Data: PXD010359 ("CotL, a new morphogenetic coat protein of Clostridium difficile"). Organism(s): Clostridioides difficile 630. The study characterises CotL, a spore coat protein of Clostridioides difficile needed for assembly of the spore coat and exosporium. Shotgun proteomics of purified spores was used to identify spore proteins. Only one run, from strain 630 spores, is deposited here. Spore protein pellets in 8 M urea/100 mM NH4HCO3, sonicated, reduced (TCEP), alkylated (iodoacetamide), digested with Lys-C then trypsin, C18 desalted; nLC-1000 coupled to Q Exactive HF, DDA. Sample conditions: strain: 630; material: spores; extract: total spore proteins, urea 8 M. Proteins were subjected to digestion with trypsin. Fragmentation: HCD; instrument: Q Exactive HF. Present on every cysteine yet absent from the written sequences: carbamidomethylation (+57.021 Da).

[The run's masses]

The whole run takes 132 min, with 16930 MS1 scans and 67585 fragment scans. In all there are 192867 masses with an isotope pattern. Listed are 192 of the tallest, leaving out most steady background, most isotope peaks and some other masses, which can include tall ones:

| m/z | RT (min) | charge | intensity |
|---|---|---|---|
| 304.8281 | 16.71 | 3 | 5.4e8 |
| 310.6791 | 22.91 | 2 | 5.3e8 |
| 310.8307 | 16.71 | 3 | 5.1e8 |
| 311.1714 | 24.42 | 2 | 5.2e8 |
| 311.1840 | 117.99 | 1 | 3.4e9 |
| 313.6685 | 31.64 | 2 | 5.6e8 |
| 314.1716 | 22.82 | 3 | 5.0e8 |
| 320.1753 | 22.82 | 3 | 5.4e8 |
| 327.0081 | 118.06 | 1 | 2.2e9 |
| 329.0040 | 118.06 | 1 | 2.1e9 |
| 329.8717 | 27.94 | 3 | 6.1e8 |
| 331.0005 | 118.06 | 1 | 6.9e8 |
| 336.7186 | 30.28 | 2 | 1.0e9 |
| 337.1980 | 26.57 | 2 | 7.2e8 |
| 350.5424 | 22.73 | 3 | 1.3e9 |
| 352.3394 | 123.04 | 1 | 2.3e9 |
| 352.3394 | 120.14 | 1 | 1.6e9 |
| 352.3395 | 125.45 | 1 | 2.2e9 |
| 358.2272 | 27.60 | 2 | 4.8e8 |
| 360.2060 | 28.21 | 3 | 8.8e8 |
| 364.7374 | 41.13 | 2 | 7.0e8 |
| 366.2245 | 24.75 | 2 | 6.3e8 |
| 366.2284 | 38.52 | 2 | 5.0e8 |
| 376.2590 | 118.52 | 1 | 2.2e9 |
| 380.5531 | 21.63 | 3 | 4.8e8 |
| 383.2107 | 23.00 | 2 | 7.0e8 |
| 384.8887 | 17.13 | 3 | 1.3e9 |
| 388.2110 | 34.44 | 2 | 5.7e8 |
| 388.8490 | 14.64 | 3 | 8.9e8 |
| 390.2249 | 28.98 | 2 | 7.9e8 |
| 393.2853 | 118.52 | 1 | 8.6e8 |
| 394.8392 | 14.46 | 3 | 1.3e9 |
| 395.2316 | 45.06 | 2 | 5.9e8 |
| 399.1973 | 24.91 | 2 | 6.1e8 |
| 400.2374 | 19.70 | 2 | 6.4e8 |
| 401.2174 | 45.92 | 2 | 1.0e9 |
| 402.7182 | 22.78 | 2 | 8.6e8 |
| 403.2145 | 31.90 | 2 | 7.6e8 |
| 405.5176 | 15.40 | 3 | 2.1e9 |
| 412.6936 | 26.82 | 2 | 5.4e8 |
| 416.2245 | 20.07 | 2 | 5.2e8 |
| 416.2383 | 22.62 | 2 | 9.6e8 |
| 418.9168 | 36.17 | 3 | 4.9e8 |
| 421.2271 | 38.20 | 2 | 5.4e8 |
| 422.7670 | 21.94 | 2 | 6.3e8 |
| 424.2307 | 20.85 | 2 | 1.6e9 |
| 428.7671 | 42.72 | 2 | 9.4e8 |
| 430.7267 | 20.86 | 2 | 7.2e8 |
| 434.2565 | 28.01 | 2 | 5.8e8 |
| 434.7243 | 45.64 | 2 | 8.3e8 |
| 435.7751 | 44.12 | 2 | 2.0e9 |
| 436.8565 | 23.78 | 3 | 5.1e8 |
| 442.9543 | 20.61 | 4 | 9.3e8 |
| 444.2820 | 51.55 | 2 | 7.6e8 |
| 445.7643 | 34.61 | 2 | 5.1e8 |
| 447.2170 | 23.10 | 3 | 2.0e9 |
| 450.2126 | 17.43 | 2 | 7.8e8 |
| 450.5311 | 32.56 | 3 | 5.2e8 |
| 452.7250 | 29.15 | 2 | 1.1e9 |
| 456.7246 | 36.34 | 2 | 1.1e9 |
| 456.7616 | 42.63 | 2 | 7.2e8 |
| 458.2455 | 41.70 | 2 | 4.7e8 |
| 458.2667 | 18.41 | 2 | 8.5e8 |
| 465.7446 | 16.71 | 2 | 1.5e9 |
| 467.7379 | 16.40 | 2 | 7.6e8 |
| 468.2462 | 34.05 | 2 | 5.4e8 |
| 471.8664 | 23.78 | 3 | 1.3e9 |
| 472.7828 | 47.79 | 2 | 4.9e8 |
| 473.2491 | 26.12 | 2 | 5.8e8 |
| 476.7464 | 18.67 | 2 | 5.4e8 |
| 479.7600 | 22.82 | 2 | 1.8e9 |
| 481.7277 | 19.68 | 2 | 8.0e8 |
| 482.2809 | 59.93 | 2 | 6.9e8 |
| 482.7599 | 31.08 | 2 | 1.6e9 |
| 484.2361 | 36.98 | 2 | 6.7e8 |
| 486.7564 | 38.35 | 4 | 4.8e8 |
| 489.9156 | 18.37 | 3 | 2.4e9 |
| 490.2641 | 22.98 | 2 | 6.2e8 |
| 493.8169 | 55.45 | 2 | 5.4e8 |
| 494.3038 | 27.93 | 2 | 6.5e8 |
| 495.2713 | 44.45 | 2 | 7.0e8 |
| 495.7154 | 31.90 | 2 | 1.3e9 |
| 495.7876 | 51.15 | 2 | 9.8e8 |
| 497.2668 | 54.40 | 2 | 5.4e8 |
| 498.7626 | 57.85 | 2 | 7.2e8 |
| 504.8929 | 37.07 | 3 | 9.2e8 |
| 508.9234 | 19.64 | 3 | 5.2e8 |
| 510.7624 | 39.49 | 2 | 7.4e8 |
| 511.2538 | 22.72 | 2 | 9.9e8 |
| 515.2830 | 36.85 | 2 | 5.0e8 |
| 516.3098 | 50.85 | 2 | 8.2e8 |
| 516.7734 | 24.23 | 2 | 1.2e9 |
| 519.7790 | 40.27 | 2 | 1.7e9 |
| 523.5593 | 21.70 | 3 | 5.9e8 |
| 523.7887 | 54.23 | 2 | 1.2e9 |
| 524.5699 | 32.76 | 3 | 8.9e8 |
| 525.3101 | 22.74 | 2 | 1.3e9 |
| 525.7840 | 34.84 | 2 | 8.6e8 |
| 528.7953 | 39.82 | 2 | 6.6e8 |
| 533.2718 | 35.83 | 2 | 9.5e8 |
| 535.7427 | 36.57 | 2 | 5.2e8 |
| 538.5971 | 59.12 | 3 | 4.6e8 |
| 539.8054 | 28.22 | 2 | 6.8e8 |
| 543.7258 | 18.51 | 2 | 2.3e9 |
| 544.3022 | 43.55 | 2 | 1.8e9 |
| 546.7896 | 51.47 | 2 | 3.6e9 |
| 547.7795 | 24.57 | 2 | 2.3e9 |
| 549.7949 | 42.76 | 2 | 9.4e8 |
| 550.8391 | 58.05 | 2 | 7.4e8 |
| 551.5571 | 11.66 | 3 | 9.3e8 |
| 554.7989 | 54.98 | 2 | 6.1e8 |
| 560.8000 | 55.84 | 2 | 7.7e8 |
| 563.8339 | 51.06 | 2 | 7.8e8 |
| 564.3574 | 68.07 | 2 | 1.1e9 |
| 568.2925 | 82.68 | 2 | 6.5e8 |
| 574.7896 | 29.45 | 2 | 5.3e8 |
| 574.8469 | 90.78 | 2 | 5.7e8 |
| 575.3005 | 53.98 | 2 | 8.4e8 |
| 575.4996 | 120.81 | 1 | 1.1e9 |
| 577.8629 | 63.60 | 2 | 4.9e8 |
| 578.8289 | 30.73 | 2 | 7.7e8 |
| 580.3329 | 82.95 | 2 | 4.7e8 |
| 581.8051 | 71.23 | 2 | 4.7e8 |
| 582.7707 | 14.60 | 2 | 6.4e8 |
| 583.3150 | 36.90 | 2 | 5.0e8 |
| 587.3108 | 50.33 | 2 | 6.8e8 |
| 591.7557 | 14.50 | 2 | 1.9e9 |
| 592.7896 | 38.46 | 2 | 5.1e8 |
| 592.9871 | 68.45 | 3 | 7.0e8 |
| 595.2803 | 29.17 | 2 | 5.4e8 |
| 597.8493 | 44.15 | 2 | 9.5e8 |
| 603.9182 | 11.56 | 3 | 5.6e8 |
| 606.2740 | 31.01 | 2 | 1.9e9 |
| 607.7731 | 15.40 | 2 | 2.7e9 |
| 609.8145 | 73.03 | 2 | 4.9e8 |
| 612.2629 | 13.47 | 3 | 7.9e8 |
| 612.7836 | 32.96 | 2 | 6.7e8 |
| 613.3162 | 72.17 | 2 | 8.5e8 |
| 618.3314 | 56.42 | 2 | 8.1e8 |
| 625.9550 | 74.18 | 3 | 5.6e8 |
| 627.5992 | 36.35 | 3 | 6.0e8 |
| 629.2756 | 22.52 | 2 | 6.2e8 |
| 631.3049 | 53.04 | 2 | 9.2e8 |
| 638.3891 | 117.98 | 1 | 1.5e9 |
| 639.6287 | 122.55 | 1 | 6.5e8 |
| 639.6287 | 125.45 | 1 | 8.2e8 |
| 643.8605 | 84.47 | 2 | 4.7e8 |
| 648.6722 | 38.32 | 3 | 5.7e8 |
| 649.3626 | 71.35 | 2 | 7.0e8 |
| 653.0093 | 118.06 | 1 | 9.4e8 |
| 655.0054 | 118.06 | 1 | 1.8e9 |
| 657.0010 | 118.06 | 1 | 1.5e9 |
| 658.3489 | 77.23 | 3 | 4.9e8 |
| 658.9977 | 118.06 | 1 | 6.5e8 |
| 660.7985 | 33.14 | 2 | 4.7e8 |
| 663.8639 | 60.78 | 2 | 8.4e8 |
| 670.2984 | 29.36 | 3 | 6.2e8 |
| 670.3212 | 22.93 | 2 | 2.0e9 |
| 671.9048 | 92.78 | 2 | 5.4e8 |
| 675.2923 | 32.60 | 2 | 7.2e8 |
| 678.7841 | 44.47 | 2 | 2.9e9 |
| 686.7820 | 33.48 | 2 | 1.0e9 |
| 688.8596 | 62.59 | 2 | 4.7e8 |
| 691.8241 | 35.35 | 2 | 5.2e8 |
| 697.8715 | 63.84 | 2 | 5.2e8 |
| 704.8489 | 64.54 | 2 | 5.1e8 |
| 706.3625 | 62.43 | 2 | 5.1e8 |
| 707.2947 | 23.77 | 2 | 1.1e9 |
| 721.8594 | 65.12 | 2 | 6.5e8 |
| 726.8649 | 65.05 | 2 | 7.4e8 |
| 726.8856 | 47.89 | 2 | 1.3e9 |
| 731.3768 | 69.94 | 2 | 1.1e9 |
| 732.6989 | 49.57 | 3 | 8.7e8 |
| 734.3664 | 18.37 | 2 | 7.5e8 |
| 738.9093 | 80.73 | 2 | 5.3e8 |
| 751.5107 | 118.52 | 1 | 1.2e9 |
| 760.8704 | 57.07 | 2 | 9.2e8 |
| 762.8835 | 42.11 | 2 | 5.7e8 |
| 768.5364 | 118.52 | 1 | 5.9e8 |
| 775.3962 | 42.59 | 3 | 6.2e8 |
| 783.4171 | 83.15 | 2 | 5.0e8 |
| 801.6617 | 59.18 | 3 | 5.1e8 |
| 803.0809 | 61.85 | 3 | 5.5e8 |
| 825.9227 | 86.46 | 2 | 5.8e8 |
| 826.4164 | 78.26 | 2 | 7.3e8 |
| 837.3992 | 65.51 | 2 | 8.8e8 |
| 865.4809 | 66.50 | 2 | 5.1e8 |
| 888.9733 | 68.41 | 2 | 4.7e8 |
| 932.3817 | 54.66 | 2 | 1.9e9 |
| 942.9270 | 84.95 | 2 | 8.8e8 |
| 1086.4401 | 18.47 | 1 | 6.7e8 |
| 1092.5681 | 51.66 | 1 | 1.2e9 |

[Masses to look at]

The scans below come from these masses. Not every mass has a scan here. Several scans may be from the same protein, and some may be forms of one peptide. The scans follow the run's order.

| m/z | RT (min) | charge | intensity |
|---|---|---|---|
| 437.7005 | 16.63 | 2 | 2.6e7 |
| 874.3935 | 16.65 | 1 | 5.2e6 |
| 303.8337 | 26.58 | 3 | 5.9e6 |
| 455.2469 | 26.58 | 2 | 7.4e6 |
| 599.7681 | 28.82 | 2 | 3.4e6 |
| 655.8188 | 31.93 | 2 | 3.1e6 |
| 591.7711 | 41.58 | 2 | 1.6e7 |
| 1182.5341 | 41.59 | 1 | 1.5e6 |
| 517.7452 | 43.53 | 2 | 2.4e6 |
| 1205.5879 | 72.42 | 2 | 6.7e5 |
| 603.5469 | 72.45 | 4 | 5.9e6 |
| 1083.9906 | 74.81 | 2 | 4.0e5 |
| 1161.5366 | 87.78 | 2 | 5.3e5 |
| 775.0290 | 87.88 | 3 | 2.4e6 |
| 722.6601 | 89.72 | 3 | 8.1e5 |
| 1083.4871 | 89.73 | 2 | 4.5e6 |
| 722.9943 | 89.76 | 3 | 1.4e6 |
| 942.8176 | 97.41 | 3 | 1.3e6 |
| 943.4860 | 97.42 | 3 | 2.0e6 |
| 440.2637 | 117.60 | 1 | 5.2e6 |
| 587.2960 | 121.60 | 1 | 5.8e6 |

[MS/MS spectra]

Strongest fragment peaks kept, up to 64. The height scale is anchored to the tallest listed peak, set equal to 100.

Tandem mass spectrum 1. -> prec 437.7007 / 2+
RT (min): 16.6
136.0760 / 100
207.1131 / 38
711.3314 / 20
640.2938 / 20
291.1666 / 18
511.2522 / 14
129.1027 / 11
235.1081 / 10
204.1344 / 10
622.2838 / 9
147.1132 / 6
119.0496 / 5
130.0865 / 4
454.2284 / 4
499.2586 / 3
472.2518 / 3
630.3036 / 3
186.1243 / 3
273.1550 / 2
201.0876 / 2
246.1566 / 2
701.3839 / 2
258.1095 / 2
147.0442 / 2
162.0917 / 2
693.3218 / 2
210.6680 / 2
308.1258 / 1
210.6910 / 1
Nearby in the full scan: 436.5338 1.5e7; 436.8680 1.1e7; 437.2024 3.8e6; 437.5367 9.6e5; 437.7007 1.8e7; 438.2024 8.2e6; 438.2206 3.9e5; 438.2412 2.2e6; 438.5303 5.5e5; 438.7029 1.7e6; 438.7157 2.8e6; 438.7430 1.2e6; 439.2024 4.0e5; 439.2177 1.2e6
Call: YAEGYSGK
Assignment confidence: almost certain
Protein: Serine hydroxymethyltransferase (glyA, Q183G0)
Explained peaks: 129.1027 is y1-18, 130.0865 is y1-17, 136.0760 is immonium Y, 147.1132 is y1, 186.1243 is y2-18, 201.0876 is internal AE, 204.1344 is y2, 207.1131 is a2, 235.1081 is b2, 258.1095 is internal AEG, 273.1550 is y3-18, 291.1666 is y3, 308.1258 is internal GYS, 454.2284 is y4, 511.2522 is y5, 622.2838 is y6-18, 640.2938 is y6, 693.3218 is y7-18, 711.3314 is y7

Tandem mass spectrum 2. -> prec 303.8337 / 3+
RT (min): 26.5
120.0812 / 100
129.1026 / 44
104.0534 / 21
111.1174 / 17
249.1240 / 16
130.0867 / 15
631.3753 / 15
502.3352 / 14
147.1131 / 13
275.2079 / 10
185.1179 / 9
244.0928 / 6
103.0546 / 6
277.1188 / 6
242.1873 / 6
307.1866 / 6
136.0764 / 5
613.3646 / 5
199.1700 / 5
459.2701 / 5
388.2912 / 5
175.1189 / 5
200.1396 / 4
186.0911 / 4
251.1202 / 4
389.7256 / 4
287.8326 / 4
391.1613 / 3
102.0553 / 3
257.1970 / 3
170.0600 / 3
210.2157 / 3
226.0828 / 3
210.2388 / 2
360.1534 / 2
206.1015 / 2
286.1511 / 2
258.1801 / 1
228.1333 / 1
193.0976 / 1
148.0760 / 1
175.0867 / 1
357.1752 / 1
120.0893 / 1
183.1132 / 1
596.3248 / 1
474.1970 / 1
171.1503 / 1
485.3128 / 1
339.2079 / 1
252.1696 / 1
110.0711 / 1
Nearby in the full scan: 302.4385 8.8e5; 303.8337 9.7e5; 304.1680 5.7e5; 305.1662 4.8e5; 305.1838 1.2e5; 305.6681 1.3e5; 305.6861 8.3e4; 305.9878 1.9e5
Call: MFENLKK
Assignment confidence: almost certain
Protein: Serine hydroxymethyltransferase (glyA, Q183G0)
Explained peaks: 102.0553 is immonium E, 104.0534 is immonium M, 120.0812 is immonium F, 129.1026 is y1-18, 130.0867 is y1-17, 147.1131 is y1, 200.1396 is internal NL-28, 226.0828 is internal EN-18, 228.1333 is internal NL, 242.1873 is internal LK, 244.0928 is internal EN, 249.1240 is internal FE-28, 251.1202 is a2, 257.1970 is y2-18, 258.1801 is y2-17, 275.2079 is y2, 277.1188 is internal FE, 307.1866 is y5-18^2, 357.1752 is internal ENL, 388.2912 is y3, 389.7256 is y6^2, 391.1613 is internal FEN, 485.3128 is y4-17, 502.3352 is y4, 613.3646 is y5-18, 631.3753 is y5

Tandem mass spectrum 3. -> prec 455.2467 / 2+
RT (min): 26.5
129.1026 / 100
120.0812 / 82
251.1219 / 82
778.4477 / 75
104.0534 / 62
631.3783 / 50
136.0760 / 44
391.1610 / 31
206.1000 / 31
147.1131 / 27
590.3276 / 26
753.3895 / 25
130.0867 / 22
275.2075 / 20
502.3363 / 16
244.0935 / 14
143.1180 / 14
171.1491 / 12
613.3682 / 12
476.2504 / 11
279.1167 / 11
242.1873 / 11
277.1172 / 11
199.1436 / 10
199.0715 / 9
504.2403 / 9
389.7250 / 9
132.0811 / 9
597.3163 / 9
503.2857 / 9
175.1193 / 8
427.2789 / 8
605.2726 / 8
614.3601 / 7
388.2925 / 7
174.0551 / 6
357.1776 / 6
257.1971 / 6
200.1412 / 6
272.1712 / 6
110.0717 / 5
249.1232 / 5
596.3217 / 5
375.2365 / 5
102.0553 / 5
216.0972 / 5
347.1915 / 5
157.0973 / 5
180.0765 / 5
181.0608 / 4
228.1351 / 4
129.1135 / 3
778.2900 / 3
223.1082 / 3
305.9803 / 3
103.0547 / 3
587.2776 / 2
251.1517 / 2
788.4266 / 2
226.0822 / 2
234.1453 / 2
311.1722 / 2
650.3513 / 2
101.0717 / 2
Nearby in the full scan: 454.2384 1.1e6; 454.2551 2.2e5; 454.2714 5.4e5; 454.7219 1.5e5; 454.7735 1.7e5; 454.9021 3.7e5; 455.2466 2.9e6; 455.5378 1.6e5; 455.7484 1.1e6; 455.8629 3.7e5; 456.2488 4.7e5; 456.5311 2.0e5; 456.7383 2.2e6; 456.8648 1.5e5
The same neutral mass as scan 2, at another charge and at about the same time. Shared peaks include scan 2's y1, y2, y3, y4, y5 and y6^2.
Call: MFENLKK
Assignment confidence: almost certain
Protein: Serine hydroxymethyltransferase (glyA, Q183G0)
Explained peaks: 102.0553 is immonium E, 104.0534 is immonium M, 120.0812 is immonium F, 129.1026 is y1-18, 130.0867 is y1-17, 147.1131 is y1, 200.1412 is internal NL-28, 216.0972 is internal EN-28, 226.0822 is internal EN-18, 228.1351 is internal NL, 242.1873 is internal LK, 244.0935 is internal EN, 249.1232 is internal FE-28, 251.1219 is a2, 257.1971 is y2-18, 275.2075 is y2, 277.1172 is internal FE, 279.1167 is b2, 357.1776 is internal ENL, 388.2925 is y3, 389.7250 is y6^2, 391.1610 is internal FEN, 502.3363 is y4, 613.3682 is y5-18, 631.3783 is y5, 778.4477 is y6

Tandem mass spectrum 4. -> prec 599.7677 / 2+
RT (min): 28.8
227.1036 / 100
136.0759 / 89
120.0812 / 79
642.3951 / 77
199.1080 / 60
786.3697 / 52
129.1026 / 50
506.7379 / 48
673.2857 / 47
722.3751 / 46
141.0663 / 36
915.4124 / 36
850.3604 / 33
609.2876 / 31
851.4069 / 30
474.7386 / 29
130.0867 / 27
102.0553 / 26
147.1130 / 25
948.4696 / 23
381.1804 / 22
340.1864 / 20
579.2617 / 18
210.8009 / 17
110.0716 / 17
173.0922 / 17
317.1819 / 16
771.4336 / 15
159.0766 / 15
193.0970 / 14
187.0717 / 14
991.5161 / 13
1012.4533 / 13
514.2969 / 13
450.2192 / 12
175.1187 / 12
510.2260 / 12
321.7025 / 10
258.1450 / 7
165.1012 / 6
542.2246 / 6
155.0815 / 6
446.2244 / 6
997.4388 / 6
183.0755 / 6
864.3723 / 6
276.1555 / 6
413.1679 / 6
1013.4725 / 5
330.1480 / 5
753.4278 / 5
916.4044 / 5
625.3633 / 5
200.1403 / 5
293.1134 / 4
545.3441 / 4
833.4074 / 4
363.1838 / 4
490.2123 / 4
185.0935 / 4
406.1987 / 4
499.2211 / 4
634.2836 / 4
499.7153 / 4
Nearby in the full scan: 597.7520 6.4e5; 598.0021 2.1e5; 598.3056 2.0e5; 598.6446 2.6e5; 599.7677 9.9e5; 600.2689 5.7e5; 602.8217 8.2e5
Call: ADPEIYESM[Oxidation]K
Assignment confidence: almost certain
Protein: Serine hydroxymethyltransferase (glyA, Q183G0)
Explained peaks: 102.0553 is immonium E, 129.1026 is y1-18, 130.0867 is y1-17, 136.0759 is immonium Y, 147.1130 is y1, 159.0766 is a2, 187.0717 is b2, 317.1819 is y3-64, 340.1864 is internal PEI, 381.1804 is y3, 406.1987 is internal EIY, 413.1679 is b4, 446.2244 is y4-64, 474.7386 is y8-64^2, 506.7379 is y8^2, 510.2260 is y4, 609.2876 is y5-64, 673.2857 is y5, 722.3751 is y6-64, 786.3697 is y6, 915.4124 is y7, 948.4696 is y8-64

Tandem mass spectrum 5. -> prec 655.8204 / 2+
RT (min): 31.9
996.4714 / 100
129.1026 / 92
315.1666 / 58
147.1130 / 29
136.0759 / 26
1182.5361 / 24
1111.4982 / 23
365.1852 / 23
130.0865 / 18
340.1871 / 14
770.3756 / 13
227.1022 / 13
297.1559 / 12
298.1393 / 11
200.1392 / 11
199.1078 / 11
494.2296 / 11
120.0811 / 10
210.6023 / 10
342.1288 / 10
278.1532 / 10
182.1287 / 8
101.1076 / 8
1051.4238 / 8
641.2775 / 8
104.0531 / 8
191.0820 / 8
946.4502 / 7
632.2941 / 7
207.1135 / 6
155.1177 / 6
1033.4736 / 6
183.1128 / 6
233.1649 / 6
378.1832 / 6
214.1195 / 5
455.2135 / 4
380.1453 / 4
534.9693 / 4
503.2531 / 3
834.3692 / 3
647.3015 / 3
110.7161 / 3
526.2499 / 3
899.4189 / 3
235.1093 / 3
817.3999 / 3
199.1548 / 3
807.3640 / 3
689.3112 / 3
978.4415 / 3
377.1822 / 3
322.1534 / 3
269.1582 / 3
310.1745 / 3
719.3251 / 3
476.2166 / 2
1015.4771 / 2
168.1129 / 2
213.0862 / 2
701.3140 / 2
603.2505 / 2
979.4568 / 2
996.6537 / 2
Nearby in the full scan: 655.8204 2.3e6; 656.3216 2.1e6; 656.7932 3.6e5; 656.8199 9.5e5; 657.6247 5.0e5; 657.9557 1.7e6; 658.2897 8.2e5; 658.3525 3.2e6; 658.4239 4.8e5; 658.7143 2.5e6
Call: KADPEIYESMK
Assignment confidence: almost certain
Protein: Serine hydroxymethyltransferase (glyA, Q183G0)
Explained peaks: 101.1076 is a1, 104.0531 is immonium M, 129.1026 is y1-18, 130.0865 is y1-17, 136.0759 is immonium Y, 147.1130 is y1, 182.1287 is b2-18, 183.1128 is b2-17, 199.1078 is internal PE-28, 200.1392 is b2, 213.0862 is internal DP, 227.1022 is internal PE, 278.1532 is y2, 297.1559 is b3-18, 298.1393 is b3-17, 315.1666 is b3, 340.1871 is internal PEI, 342.1288 is internal DPE, 365.1852 is y3, 377.1822 is y6-17^2, 380.1453 is internal YES, 455.2135 is internal DPEI, 476.2166 is y4-18, 494.2296 is y4, 503.2531 is internal PEIY, 632.2941 is internal PEIYE, 647.3015 is p-17^2, 719.3251 is internal PEIYES, 770.3756 is y6, 899.4189 is y7, 946.4502 is b8, 996.4714 is y8, 1015.4771 is b9-18, 1111.4982 is y9, 1182.5361 is y10

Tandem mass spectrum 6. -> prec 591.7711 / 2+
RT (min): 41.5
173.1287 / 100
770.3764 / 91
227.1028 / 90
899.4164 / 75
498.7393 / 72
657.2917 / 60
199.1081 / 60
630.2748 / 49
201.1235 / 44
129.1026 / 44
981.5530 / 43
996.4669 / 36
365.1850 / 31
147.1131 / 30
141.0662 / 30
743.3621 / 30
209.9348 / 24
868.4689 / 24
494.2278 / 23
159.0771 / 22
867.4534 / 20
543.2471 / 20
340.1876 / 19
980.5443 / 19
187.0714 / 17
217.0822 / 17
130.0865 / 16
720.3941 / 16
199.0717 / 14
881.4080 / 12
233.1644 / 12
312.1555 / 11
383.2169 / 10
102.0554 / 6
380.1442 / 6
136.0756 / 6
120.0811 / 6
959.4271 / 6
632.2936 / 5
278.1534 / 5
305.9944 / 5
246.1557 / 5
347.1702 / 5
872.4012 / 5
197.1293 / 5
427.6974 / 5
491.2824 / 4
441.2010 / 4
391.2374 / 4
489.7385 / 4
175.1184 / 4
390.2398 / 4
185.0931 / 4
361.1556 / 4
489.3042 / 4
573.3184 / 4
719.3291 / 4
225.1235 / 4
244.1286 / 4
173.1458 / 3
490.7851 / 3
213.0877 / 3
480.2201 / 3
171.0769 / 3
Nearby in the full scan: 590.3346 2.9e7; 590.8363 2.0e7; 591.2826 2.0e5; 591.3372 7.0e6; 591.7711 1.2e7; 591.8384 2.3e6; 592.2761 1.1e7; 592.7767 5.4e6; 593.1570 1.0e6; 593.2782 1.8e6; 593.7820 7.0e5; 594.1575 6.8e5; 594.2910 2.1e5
Against scan 4, this peptide measures about 15.99 Da lighter. Shared peaks include scan 4's b2 and y1. Moved by the same mass: that scan's y3 to 365.1850, y4 to 494.2278, y5 to 657.2917, y6 to 770.3764, y7 to 899.4164.
Call: ADPEIYESMK
Assignment confidence: almost certain
Protein: Serine hydroxymethyltransferase (glyA, Q183G0)
Explained peaks: 102.0554 is immonium E, 129.1026 is y1-18, 130.0865 is y1-17, 136.0756 is immonium Y, 147.1131 is y1, 159.0771 is a2, 187.0714 is b2, 278.1534 is y2, 340.1876 is internal PEI, 365.1850 is y3, 380.1442 is internal YES, 489.7385 is y8-18^2, 494.2278 is y4, 498.7393 is y8^2, 632.2936 is internal PEIYE, 657.2917 is y5, 719.3291 is internal PEIYES, 770.3764 is y6, 881.4080 is y7-18, 899.4164 is y7, 996.4669 is y8

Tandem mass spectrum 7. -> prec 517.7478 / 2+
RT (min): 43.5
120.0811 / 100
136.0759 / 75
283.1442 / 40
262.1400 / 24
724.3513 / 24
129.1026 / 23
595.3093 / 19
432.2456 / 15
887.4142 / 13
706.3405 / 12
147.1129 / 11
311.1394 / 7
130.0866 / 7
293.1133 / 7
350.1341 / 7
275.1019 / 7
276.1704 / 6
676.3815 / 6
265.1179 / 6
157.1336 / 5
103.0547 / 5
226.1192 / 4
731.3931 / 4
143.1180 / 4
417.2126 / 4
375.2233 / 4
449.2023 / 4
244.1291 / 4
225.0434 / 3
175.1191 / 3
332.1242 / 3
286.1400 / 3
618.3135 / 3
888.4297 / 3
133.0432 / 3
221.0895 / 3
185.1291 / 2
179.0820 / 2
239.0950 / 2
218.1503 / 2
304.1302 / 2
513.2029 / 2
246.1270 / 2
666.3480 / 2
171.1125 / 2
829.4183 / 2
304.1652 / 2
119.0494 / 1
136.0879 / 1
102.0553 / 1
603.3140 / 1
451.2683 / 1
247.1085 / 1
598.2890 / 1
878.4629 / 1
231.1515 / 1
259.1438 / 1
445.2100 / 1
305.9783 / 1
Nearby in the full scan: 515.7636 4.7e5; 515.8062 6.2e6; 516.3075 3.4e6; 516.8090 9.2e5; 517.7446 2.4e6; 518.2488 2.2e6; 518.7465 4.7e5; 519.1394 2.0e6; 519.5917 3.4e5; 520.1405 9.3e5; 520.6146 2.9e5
Call: FYEYGIDK
Assignment confidence: highly likely
Protein: Serine hydroxymethyltransferase (glyA, Q183G0)
Explained peaks: 102.0553 is immonium E, 120.0811 is immonium F, 129.1026 is y1-18, 130.0866 is y1-17, 136.0759 is immonium Y, 143.1180 is internal GI-28, 147.1129 is y1, 171.1125 is internal GI, 244.1291 is y2-18, 262.1400 is y2, 265.1179 is internal YE-28, 275.1019 is internal YE-18, 283.1442 is a2, 286.1400 is internal GID, 293.1133 is internal YE, 311.1394 is b2, 332.1242 is internal EYG-18, 350.1341 is internal EYG, 375.2233 is y3, 432.2456 is y4, 449.2023 is internal YGID, 595.3093 is y5, 706.3405 is y6-18, 724.3513 is y6, 887.4142 is y7

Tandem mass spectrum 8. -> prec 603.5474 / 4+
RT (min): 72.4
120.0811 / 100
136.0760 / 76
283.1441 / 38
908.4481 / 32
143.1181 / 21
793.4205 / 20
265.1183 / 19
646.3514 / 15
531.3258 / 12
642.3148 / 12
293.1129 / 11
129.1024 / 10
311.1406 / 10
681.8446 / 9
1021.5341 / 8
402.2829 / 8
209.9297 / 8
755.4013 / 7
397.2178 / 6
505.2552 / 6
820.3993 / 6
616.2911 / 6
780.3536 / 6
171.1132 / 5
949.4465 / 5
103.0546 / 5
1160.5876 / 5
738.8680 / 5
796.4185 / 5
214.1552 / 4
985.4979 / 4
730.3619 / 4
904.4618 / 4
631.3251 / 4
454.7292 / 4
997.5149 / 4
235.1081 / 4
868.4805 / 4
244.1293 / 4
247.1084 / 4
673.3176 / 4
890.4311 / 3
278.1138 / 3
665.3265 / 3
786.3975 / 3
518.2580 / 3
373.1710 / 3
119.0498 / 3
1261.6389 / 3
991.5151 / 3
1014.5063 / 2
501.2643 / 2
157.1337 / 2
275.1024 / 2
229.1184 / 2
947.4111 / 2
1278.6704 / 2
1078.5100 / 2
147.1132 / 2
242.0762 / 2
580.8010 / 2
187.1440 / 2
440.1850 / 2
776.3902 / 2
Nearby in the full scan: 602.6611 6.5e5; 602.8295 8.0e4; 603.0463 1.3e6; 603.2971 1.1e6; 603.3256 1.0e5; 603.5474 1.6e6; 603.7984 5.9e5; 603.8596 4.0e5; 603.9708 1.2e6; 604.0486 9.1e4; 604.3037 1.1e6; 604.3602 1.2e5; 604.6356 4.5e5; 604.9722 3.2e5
Call: FYEYGIDKDSGLIDFDEVRK picked at isotope +2
Assignment confidence: almost certain
Protein: Serine hydroxymethyltransferase (glyA, Q183G0)
Explained peaks: 120.0811 is immonium F, 129.1024 is y1-18, 136.0760 is immonium Y, 143.1181 is internal GI-28, 147.1132 is y1, 171.1132 is internal GI, 229.1184 is internal ID, 244.1293 is internal DK, 265.1183 is internal YE-28, 275.1024 is internal YE-18, 283.1441 is a2, 293.1129 is internal YE, 311.1406 is b2, 373.1710 is internal DSGL, 397.2178 is y6^2, 402.2829 is y3, 440.1850 is b3, 454.7292 is y7^2, 531.3258 is y4, 631.3251 is y11-17^2, 646.3514 is y5, 776.3902 is y6-17, 793.4205 is y6, 890.4311 is y7-18, 908.4481 is y7, 985.4979 is y17^2, 1021.5341 is y8, 1261.6389 is y11-17, 1278.6704 is y11

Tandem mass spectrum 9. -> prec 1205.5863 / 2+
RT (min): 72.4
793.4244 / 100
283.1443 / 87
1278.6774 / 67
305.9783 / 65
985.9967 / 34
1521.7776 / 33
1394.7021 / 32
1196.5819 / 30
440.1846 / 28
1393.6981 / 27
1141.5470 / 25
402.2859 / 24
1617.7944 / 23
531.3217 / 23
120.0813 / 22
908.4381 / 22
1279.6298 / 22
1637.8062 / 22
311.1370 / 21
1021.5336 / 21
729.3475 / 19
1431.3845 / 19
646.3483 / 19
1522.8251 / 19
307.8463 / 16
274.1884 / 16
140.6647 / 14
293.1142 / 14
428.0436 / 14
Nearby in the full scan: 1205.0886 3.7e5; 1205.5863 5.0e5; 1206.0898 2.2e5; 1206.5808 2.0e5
Call: FYEYGIDKDSGLIDFDEVRK picked at isotope +1
Assignment confidence: almost certain
Protein: Serine hydroxymethyltransferase (glyA, Q183G0)
Explained peaks: 120.0813 is immonium F, 283.1443 is a2, 293.1142 is internal YE, 311.1370 is b2, 402.2859 is y3, 440.1846 is b3, 531.3217 is y4, 646.3483 is y5, 793.4244 is y6, 908.4381 is y7, 1021.5336 is y8, 1196.5819 is p-17^2, 1278.6774 is y11, 1393.6981 is y12, 1394.7021 is y12+i, 1521.7776 is y13

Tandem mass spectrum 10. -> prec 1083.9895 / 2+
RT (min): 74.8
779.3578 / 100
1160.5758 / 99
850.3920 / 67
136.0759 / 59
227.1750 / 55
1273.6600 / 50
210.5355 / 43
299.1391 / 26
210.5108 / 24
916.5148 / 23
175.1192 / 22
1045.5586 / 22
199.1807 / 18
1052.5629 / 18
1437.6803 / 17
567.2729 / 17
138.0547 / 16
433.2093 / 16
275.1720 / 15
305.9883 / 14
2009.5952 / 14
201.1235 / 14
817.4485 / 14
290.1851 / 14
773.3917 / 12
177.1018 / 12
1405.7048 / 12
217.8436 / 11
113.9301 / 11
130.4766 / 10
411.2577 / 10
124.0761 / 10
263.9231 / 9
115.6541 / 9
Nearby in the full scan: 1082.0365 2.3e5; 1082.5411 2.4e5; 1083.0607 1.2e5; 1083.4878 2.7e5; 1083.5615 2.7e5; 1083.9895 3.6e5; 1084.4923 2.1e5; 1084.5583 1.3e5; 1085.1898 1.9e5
Call: YYGGCEYIDEVETLAIDR picked at isotope +1
Assignment confidence: highly likely
Protein: Serine hydroxymethyltransferase (glyA, Q183G0)
Explained peaks: 136.0759 is immonium Y, 175.1192 is y1, 299.1391 is a2, 817.4485 is y7, 916.5148 is y8, 1045.5586 is y9, 1160.5758 is y10, 1273.6600 is y11

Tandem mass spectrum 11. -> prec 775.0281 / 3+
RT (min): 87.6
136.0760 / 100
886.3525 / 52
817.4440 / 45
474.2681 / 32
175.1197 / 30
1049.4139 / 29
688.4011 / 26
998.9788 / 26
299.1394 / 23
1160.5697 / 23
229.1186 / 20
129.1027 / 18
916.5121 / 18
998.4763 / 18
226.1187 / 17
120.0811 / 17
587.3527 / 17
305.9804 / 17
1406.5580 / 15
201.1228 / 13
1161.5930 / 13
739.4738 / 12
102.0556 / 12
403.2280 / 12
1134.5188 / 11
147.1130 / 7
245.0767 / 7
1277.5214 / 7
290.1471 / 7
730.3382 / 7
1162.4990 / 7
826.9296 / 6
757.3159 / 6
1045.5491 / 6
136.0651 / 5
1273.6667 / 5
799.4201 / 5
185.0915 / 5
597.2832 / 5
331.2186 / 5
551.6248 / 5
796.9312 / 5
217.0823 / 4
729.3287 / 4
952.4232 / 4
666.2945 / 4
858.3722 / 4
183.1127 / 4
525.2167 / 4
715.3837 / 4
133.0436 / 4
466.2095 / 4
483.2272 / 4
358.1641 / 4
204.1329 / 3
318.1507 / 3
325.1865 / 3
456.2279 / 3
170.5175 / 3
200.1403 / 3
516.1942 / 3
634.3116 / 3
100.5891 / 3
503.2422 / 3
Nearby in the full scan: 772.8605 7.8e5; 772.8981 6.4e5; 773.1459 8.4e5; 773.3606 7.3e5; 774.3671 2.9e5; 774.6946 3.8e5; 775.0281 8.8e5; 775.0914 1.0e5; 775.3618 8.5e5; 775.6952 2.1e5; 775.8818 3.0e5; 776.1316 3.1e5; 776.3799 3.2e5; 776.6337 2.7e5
Call: RYYGGCEYIDEVETLAIDR picked at isotope +1
Assignment confidence: almost certain
Protein: Serine hydroxymethyltransferase (glyA, Q183G0)
Explained peaks: 102.0556 is immonium E, 133.0436 is immonium C(cam), 136.0760 is immonium Y, 175.1197 is y1, 201.1228 is internal ID-28, 217.0823 is internal DE-28, 229.1186 is internal ID, 245.0767 is internal DE, 290.1471 is y2, 299.1394 is b5^2, 358.1641 is internal IDE, 403.2280 is y3, 466.2095 is b3-17, 474.2681 is y4, 483.2272 is b3, 525.2167 is b8^2, 587.3527 is y5, 597.2832 is b5, 688.4011 is y6, 757.3159 is b6, 799.4201 is y7-18, 817.4440 is y7, 886.3525 is b7, 916.5121 is y8, 1045.5491 is y9, 1049.4139 is b8, 1160.5697 is y10, 1162.4990 is b9, 1273.6667 is y11, 1277.5214 is b10, 1406.5580 is b11

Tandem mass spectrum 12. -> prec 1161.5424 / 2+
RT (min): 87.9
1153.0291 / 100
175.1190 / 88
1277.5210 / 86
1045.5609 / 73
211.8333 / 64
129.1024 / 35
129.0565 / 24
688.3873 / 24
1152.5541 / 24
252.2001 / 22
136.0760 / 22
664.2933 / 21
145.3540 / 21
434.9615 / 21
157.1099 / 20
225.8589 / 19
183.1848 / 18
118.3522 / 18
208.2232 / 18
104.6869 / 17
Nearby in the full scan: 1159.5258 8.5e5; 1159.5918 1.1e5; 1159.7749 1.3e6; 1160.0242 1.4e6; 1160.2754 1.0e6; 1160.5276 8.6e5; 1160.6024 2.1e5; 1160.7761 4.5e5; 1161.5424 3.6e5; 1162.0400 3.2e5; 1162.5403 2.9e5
Call: RYYGGCEYIDEVETLAIDR
Assignment confidence: about even
Protein: Serine hydroxymethyltransferase (glyA, Q183G0), if the peptide is right
Explained peaks: 136.0760 is immonium Y, 157.1099 is y1-18, 175.1190 is y1, 688.3873 is y6, 1045.5609 is y9, 1152.5541 is p-18^2, 1153.0291 is p-17^2, 1277.5210 is b10

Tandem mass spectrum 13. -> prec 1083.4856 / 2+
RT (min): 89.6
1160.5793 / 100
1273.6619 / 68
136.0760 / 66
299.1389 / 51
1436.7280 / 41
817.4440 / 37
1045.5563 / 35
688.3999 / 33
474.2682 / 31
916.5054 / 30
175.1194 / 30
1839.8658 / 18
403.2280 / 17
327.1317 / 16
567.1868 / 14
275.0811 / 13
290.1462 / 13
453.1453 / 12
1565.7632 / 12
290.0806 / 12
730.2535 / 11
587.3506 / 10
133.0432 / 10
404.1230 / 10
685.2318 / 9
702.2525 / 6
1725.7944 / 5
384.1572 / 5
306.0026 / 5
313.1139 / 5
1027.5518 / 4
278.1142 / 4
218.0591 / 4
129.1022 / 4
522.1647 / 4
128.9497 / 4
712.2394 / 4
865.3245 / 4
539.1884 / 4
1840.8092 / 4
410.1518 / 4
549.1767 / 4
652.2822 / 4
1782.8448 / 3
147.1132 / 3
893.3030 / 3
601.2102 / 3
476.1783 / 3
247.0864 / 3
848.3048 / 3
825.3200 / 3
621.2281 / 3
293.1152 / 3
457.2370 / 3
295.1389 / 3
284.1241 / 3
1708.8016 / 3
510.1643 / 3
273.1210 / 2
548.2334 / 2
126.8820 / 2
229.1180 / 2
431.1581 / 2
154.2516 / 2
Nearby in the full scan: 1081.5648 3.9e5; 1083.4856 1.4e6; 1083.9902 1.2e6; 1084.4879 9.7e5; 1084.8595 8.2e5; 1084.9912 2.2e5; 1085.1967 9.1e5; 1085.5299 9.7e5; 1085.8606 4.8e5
Call: YYGGCEYIDEVETLAIDR
Assignment confidence: almost certain
Protein: Serine hydroxymethyltransferase (glyA, Q183G0)
Explained peaks: 133.0432 is immonium C(cam), 136.0760 is immonium Y, 175.1194 is y1, 218.0591 is internal GC, 229.1180 is internal ID, 273.1210 is y2-17, 275.0811 is internal GGC, 278.1142 is internal YGG, 290.0806 is internal CE, 290.1462 is y2, 293.1152 is internal EY, 299.1389 is a2, 327.1317 is b2, 384.1572 is b3, 403.2280 is y3, 404.1230 is internal GGCE, 453.1453 is internal CEY, 457.2370 is y4-17, 474.2682 is y4, 510.1643 is internal GCEY, 587.3506 is y5, 601.2102 is b5, 688.3999 is y6, 702.2525 is a6, 712.2394 is b6-18, 730.2535 is b6, 817.4440 is y7, 865.3245 is a7, 893.3030 is b7, 916.5054 is y8, 1027.5518 is y9-18, 1045.5563 is y9, 1160.5793 is y10, 1273.6619 is y11, 1436.7280 is y12, 1565.7632 is y13, 1708.8016 is y14-17, 1725.7944 is y14, 1782.8448 is y15, 1839.8658 is y16

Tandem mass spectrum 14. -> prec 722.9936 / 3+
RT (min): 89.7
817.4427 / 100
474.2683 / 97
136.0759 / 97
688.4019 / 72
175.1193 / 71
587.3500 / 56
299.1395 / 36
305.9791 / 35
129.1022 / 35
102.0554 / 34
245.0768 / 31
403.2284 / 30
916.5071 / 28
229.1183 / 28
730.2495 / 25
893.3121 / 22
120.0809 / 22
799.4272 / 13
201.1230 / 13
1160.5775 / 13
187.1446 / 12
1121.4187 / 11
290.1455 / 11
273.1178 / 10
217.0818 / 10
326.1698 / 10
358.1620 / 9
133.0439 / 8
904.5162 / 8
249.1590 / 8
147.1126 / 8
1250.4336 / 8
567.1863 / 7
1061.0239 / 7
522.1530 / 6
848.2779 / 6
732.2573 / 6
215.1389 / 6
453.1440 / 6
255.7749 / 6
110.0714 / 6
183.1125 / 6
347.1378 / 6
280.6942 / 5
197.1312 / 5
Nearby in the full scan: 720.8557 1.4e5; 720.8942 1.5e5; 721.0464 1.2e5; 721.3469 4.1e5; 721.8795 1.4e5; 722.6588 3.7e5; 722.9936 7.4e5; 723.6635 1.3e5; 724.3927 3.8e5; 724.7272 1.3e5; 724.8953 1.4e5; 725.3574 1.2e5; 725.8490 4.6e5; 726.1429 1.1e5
Call: YYGGCEYIDEVETLAIDR picked at isotope +1
Assignment confidence: almost certain
Protein: Serine hydroxymethyltransferase (glyA, Q183G0)
Explained peaks: 102.0554 is immonium E, 133.0439 is immonium C(cam), 136.0759 is immonium Y, 175.1193 is y1, 187.1446 is internal TL-28, 201.1230 is internal ID-28, 215.1389 is internal TL, 217.0818 is internal DE-28, 229.1183 is internal ID, 245.0768 is internal DE, 273.1178 is y2-17, 290.1455 is y2, 299.1395 is a2, 358.1620 is internal IDE, 403.2284 is y3, 453.1440 is internal CEY, 474.2683 is y4, 587.3500 is y5, 688.4019 is y6, 730.2495 is b6, 799.4272 is y7-18, 817.4427 is y7, 893.3121 is b7, 916.5071 is y8, 1121.4187 is b9, 1160.5775 is y10

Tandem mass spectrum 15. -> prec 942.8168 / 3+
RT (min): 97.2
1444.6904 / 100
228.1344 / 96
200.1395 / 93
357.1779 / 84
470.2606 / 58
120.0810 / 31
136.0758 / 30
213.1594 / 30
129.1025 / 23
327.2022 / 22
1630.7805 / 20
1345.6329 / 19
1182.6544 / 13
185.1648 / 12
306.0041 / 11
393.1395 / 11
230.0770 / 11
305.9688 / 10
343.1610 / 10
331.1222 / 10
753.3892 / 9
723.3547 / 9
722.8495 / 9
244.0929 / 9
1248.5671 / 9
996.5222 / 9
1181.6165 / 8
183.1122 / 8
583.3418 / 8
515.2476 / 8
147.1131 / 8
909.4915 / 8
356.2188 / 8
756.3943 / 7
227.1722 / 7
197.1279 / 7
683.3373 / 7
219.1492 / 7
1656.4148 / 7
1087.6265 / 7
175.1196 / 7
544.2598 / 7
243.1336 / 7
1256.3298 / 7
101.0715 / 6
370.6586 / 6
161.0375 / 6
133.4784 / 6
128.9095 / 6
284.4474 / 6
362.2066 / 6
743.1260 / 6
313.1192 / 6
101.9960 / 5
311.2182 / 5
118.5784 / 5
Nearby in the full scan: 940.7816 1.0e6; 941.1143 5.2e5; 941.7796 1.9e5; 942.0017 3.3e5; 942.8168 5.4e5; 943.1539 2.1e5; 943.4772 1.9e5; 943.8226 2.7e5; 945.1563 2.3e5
Call: NIELIASENIVSVPVMETMGSHLTNK
Assignment confidence: highly likely
Protein: Serine hydroxymethyltransferase (glyA, Q183G0)
Explained peaks: 129.1025 is y1-18, 147.1131 is y1, 185.1648 is internal IV-28, 197.1279 is internal VP, 200.1395 is a2, 213.1594 is internal IV, 228.1344 is b2, 243.1336 is internal IE, 244.0929 is internal EN, 327.2022 is internal NIV, 331.1222 is internal SEN, 356.2188 is internal IEL, 357.1779 is b3, 362.2066 is y3, 470.2606 is b4, 583.3418 is b5, 722.8495 is y13^2, 723.3547 is y13^2+i, 756.3943 is y7, 1248.5671 is y11, 1444.6904 is y13, 1630.7805 is y15

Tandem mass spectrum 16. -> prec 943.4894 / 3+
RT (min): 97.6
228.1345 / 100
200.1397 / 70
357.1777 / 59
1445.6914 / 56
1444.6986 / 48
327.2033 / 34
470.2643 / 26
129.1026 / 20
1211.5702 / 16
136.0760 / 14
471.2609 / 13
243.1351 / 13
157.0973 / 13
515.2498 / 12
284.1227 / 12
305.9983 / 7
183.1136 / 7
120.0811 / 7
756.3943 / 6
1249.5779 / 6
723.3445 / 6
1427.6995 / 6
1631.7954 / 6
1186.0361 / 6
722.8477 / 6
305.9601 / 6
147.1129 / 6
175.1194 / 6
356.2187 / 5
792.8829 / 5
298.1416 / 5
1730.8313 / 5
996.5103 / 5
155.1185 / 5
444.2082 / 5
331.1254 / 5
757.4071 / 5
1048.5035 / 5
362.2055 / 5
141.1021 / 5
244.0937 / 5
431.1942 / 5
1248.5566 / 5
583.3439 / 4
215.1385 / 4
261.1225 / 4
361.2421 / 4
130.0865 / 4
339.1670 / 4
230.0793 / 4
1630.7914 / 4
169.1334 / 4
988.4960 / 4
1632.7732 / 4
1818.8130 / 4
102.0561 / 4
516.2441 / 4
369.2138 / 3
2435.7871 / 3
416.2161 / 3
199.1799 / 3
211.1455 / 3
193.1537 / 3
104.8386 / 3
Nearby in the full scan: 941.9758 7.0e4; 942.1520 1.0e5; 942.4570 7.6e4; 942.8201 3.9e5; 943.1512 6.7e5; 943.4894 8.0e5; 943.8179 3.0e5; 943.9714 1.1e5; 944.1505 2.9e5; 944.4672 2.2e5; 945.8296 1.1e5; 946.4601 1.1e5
Call: NIELIASENIVSVPVMETMGSHLTNK picked at isotope +2
Assignment confidence: highly likely
Protein: Serine hydroxymethyltransferase (glyA, Q183G0)
Explained peaks: 102.0561 is immonium E, 129.1026 is y1-18, 130.0865 is y1-17, 147.1129 is y1, 200.1397 is a2, 215.1385 is internal LT, 228.1345 is b2, 243.1351 is internal IE, 244.0937 is internal EN, 327.2033 is internal NIV, 331.1254 is internal SEN, 339.1670 is b3-18, 356.2187 is internal IEL, 357.1777 is b3, 362.2055 is y3, 444.2082 is internal SENI, 470.2643 is b4, 583.3439 is b5, 722.8477 is y13^2, 723.3445 is y13^2+i, 756.3943 is y7, 988.4960 is y9, 1248.5566 is y11, 1444.6986 is y13, 1445.6914 is y13+i, 1630.7914 is y15, 1631.7954 is y15+i

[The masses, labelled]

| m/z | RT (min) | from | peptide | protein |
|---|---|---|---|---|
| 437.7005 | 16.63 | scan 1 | YAEGYSGK | glyA |
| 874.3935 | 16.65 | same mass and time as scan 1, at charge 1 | YAEGYSGK | glyA |
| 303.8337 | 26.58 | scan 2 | MFENLKK | glyA |
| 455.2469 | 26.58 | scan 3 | MFENLKK | glyA |
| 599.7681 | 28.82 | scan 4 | ADPEIYESM[Oxidation]K | glyA |
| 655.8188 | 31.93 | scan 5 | KADPEIYESMK | glyA |
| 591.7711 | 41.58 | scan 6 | ADPEIYESMK | glyA |
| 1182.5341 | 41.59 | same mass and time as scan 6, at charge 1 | ADPEIYESMK | glyA |
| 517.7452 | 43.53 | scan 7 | FYEYGIDK | glyA |
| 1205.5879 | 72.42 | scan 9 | FYEYGIDKDSGLIDFDEVRK picked at isotope +1 | glyA |
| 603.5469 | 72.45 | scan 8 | FYEYGIDKDSGLIDFDEVRK picked at isotope +2 | glyA |
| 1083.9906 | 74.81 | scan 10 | YYGGCEYIDEVETLAIDR picked at isotope +1 | glyA |
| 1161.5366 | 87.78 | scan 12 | RYYGGCEYIDEVETLAIDR (uncertain) | glyA, if the peptide is right |
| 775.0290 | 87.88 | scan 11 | RYYGGCEYIDEVETLAIDR picked at isotope +1 | glyA |
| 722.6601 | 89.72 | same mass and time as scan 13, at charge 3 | YYGGCEYIDEVETLAIDR | glyA |
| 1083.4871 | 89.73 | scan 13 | YYGGCEYIDEVETLAIDR | glyA |
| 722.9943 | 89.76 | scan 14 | YYGGCEYIDEVETLAIDR picked at isotope +1 | glyA |
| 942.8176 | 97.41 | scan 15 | NIELIASENIVSVPVMETMGSHLTNK | glyA |
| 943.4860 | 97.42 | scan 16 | NIELIASENIVSVPVMETMGSHLTNK picked at isotope +2 | glyA |
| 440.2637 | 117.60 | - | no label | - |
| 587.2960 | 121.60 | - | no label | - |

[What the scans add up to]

- Scans 1, 2, 3, 4, 5, 6, 7, 8, 9, 10, 11, 13, 14, 15 and 16: 9 peptides of Serine hydroxymethyltransferase (glyA, Q183G0). These scans cover residues 1-17, 26-78 and 139-158 of its 414 residues. Scan 12 may belong here too.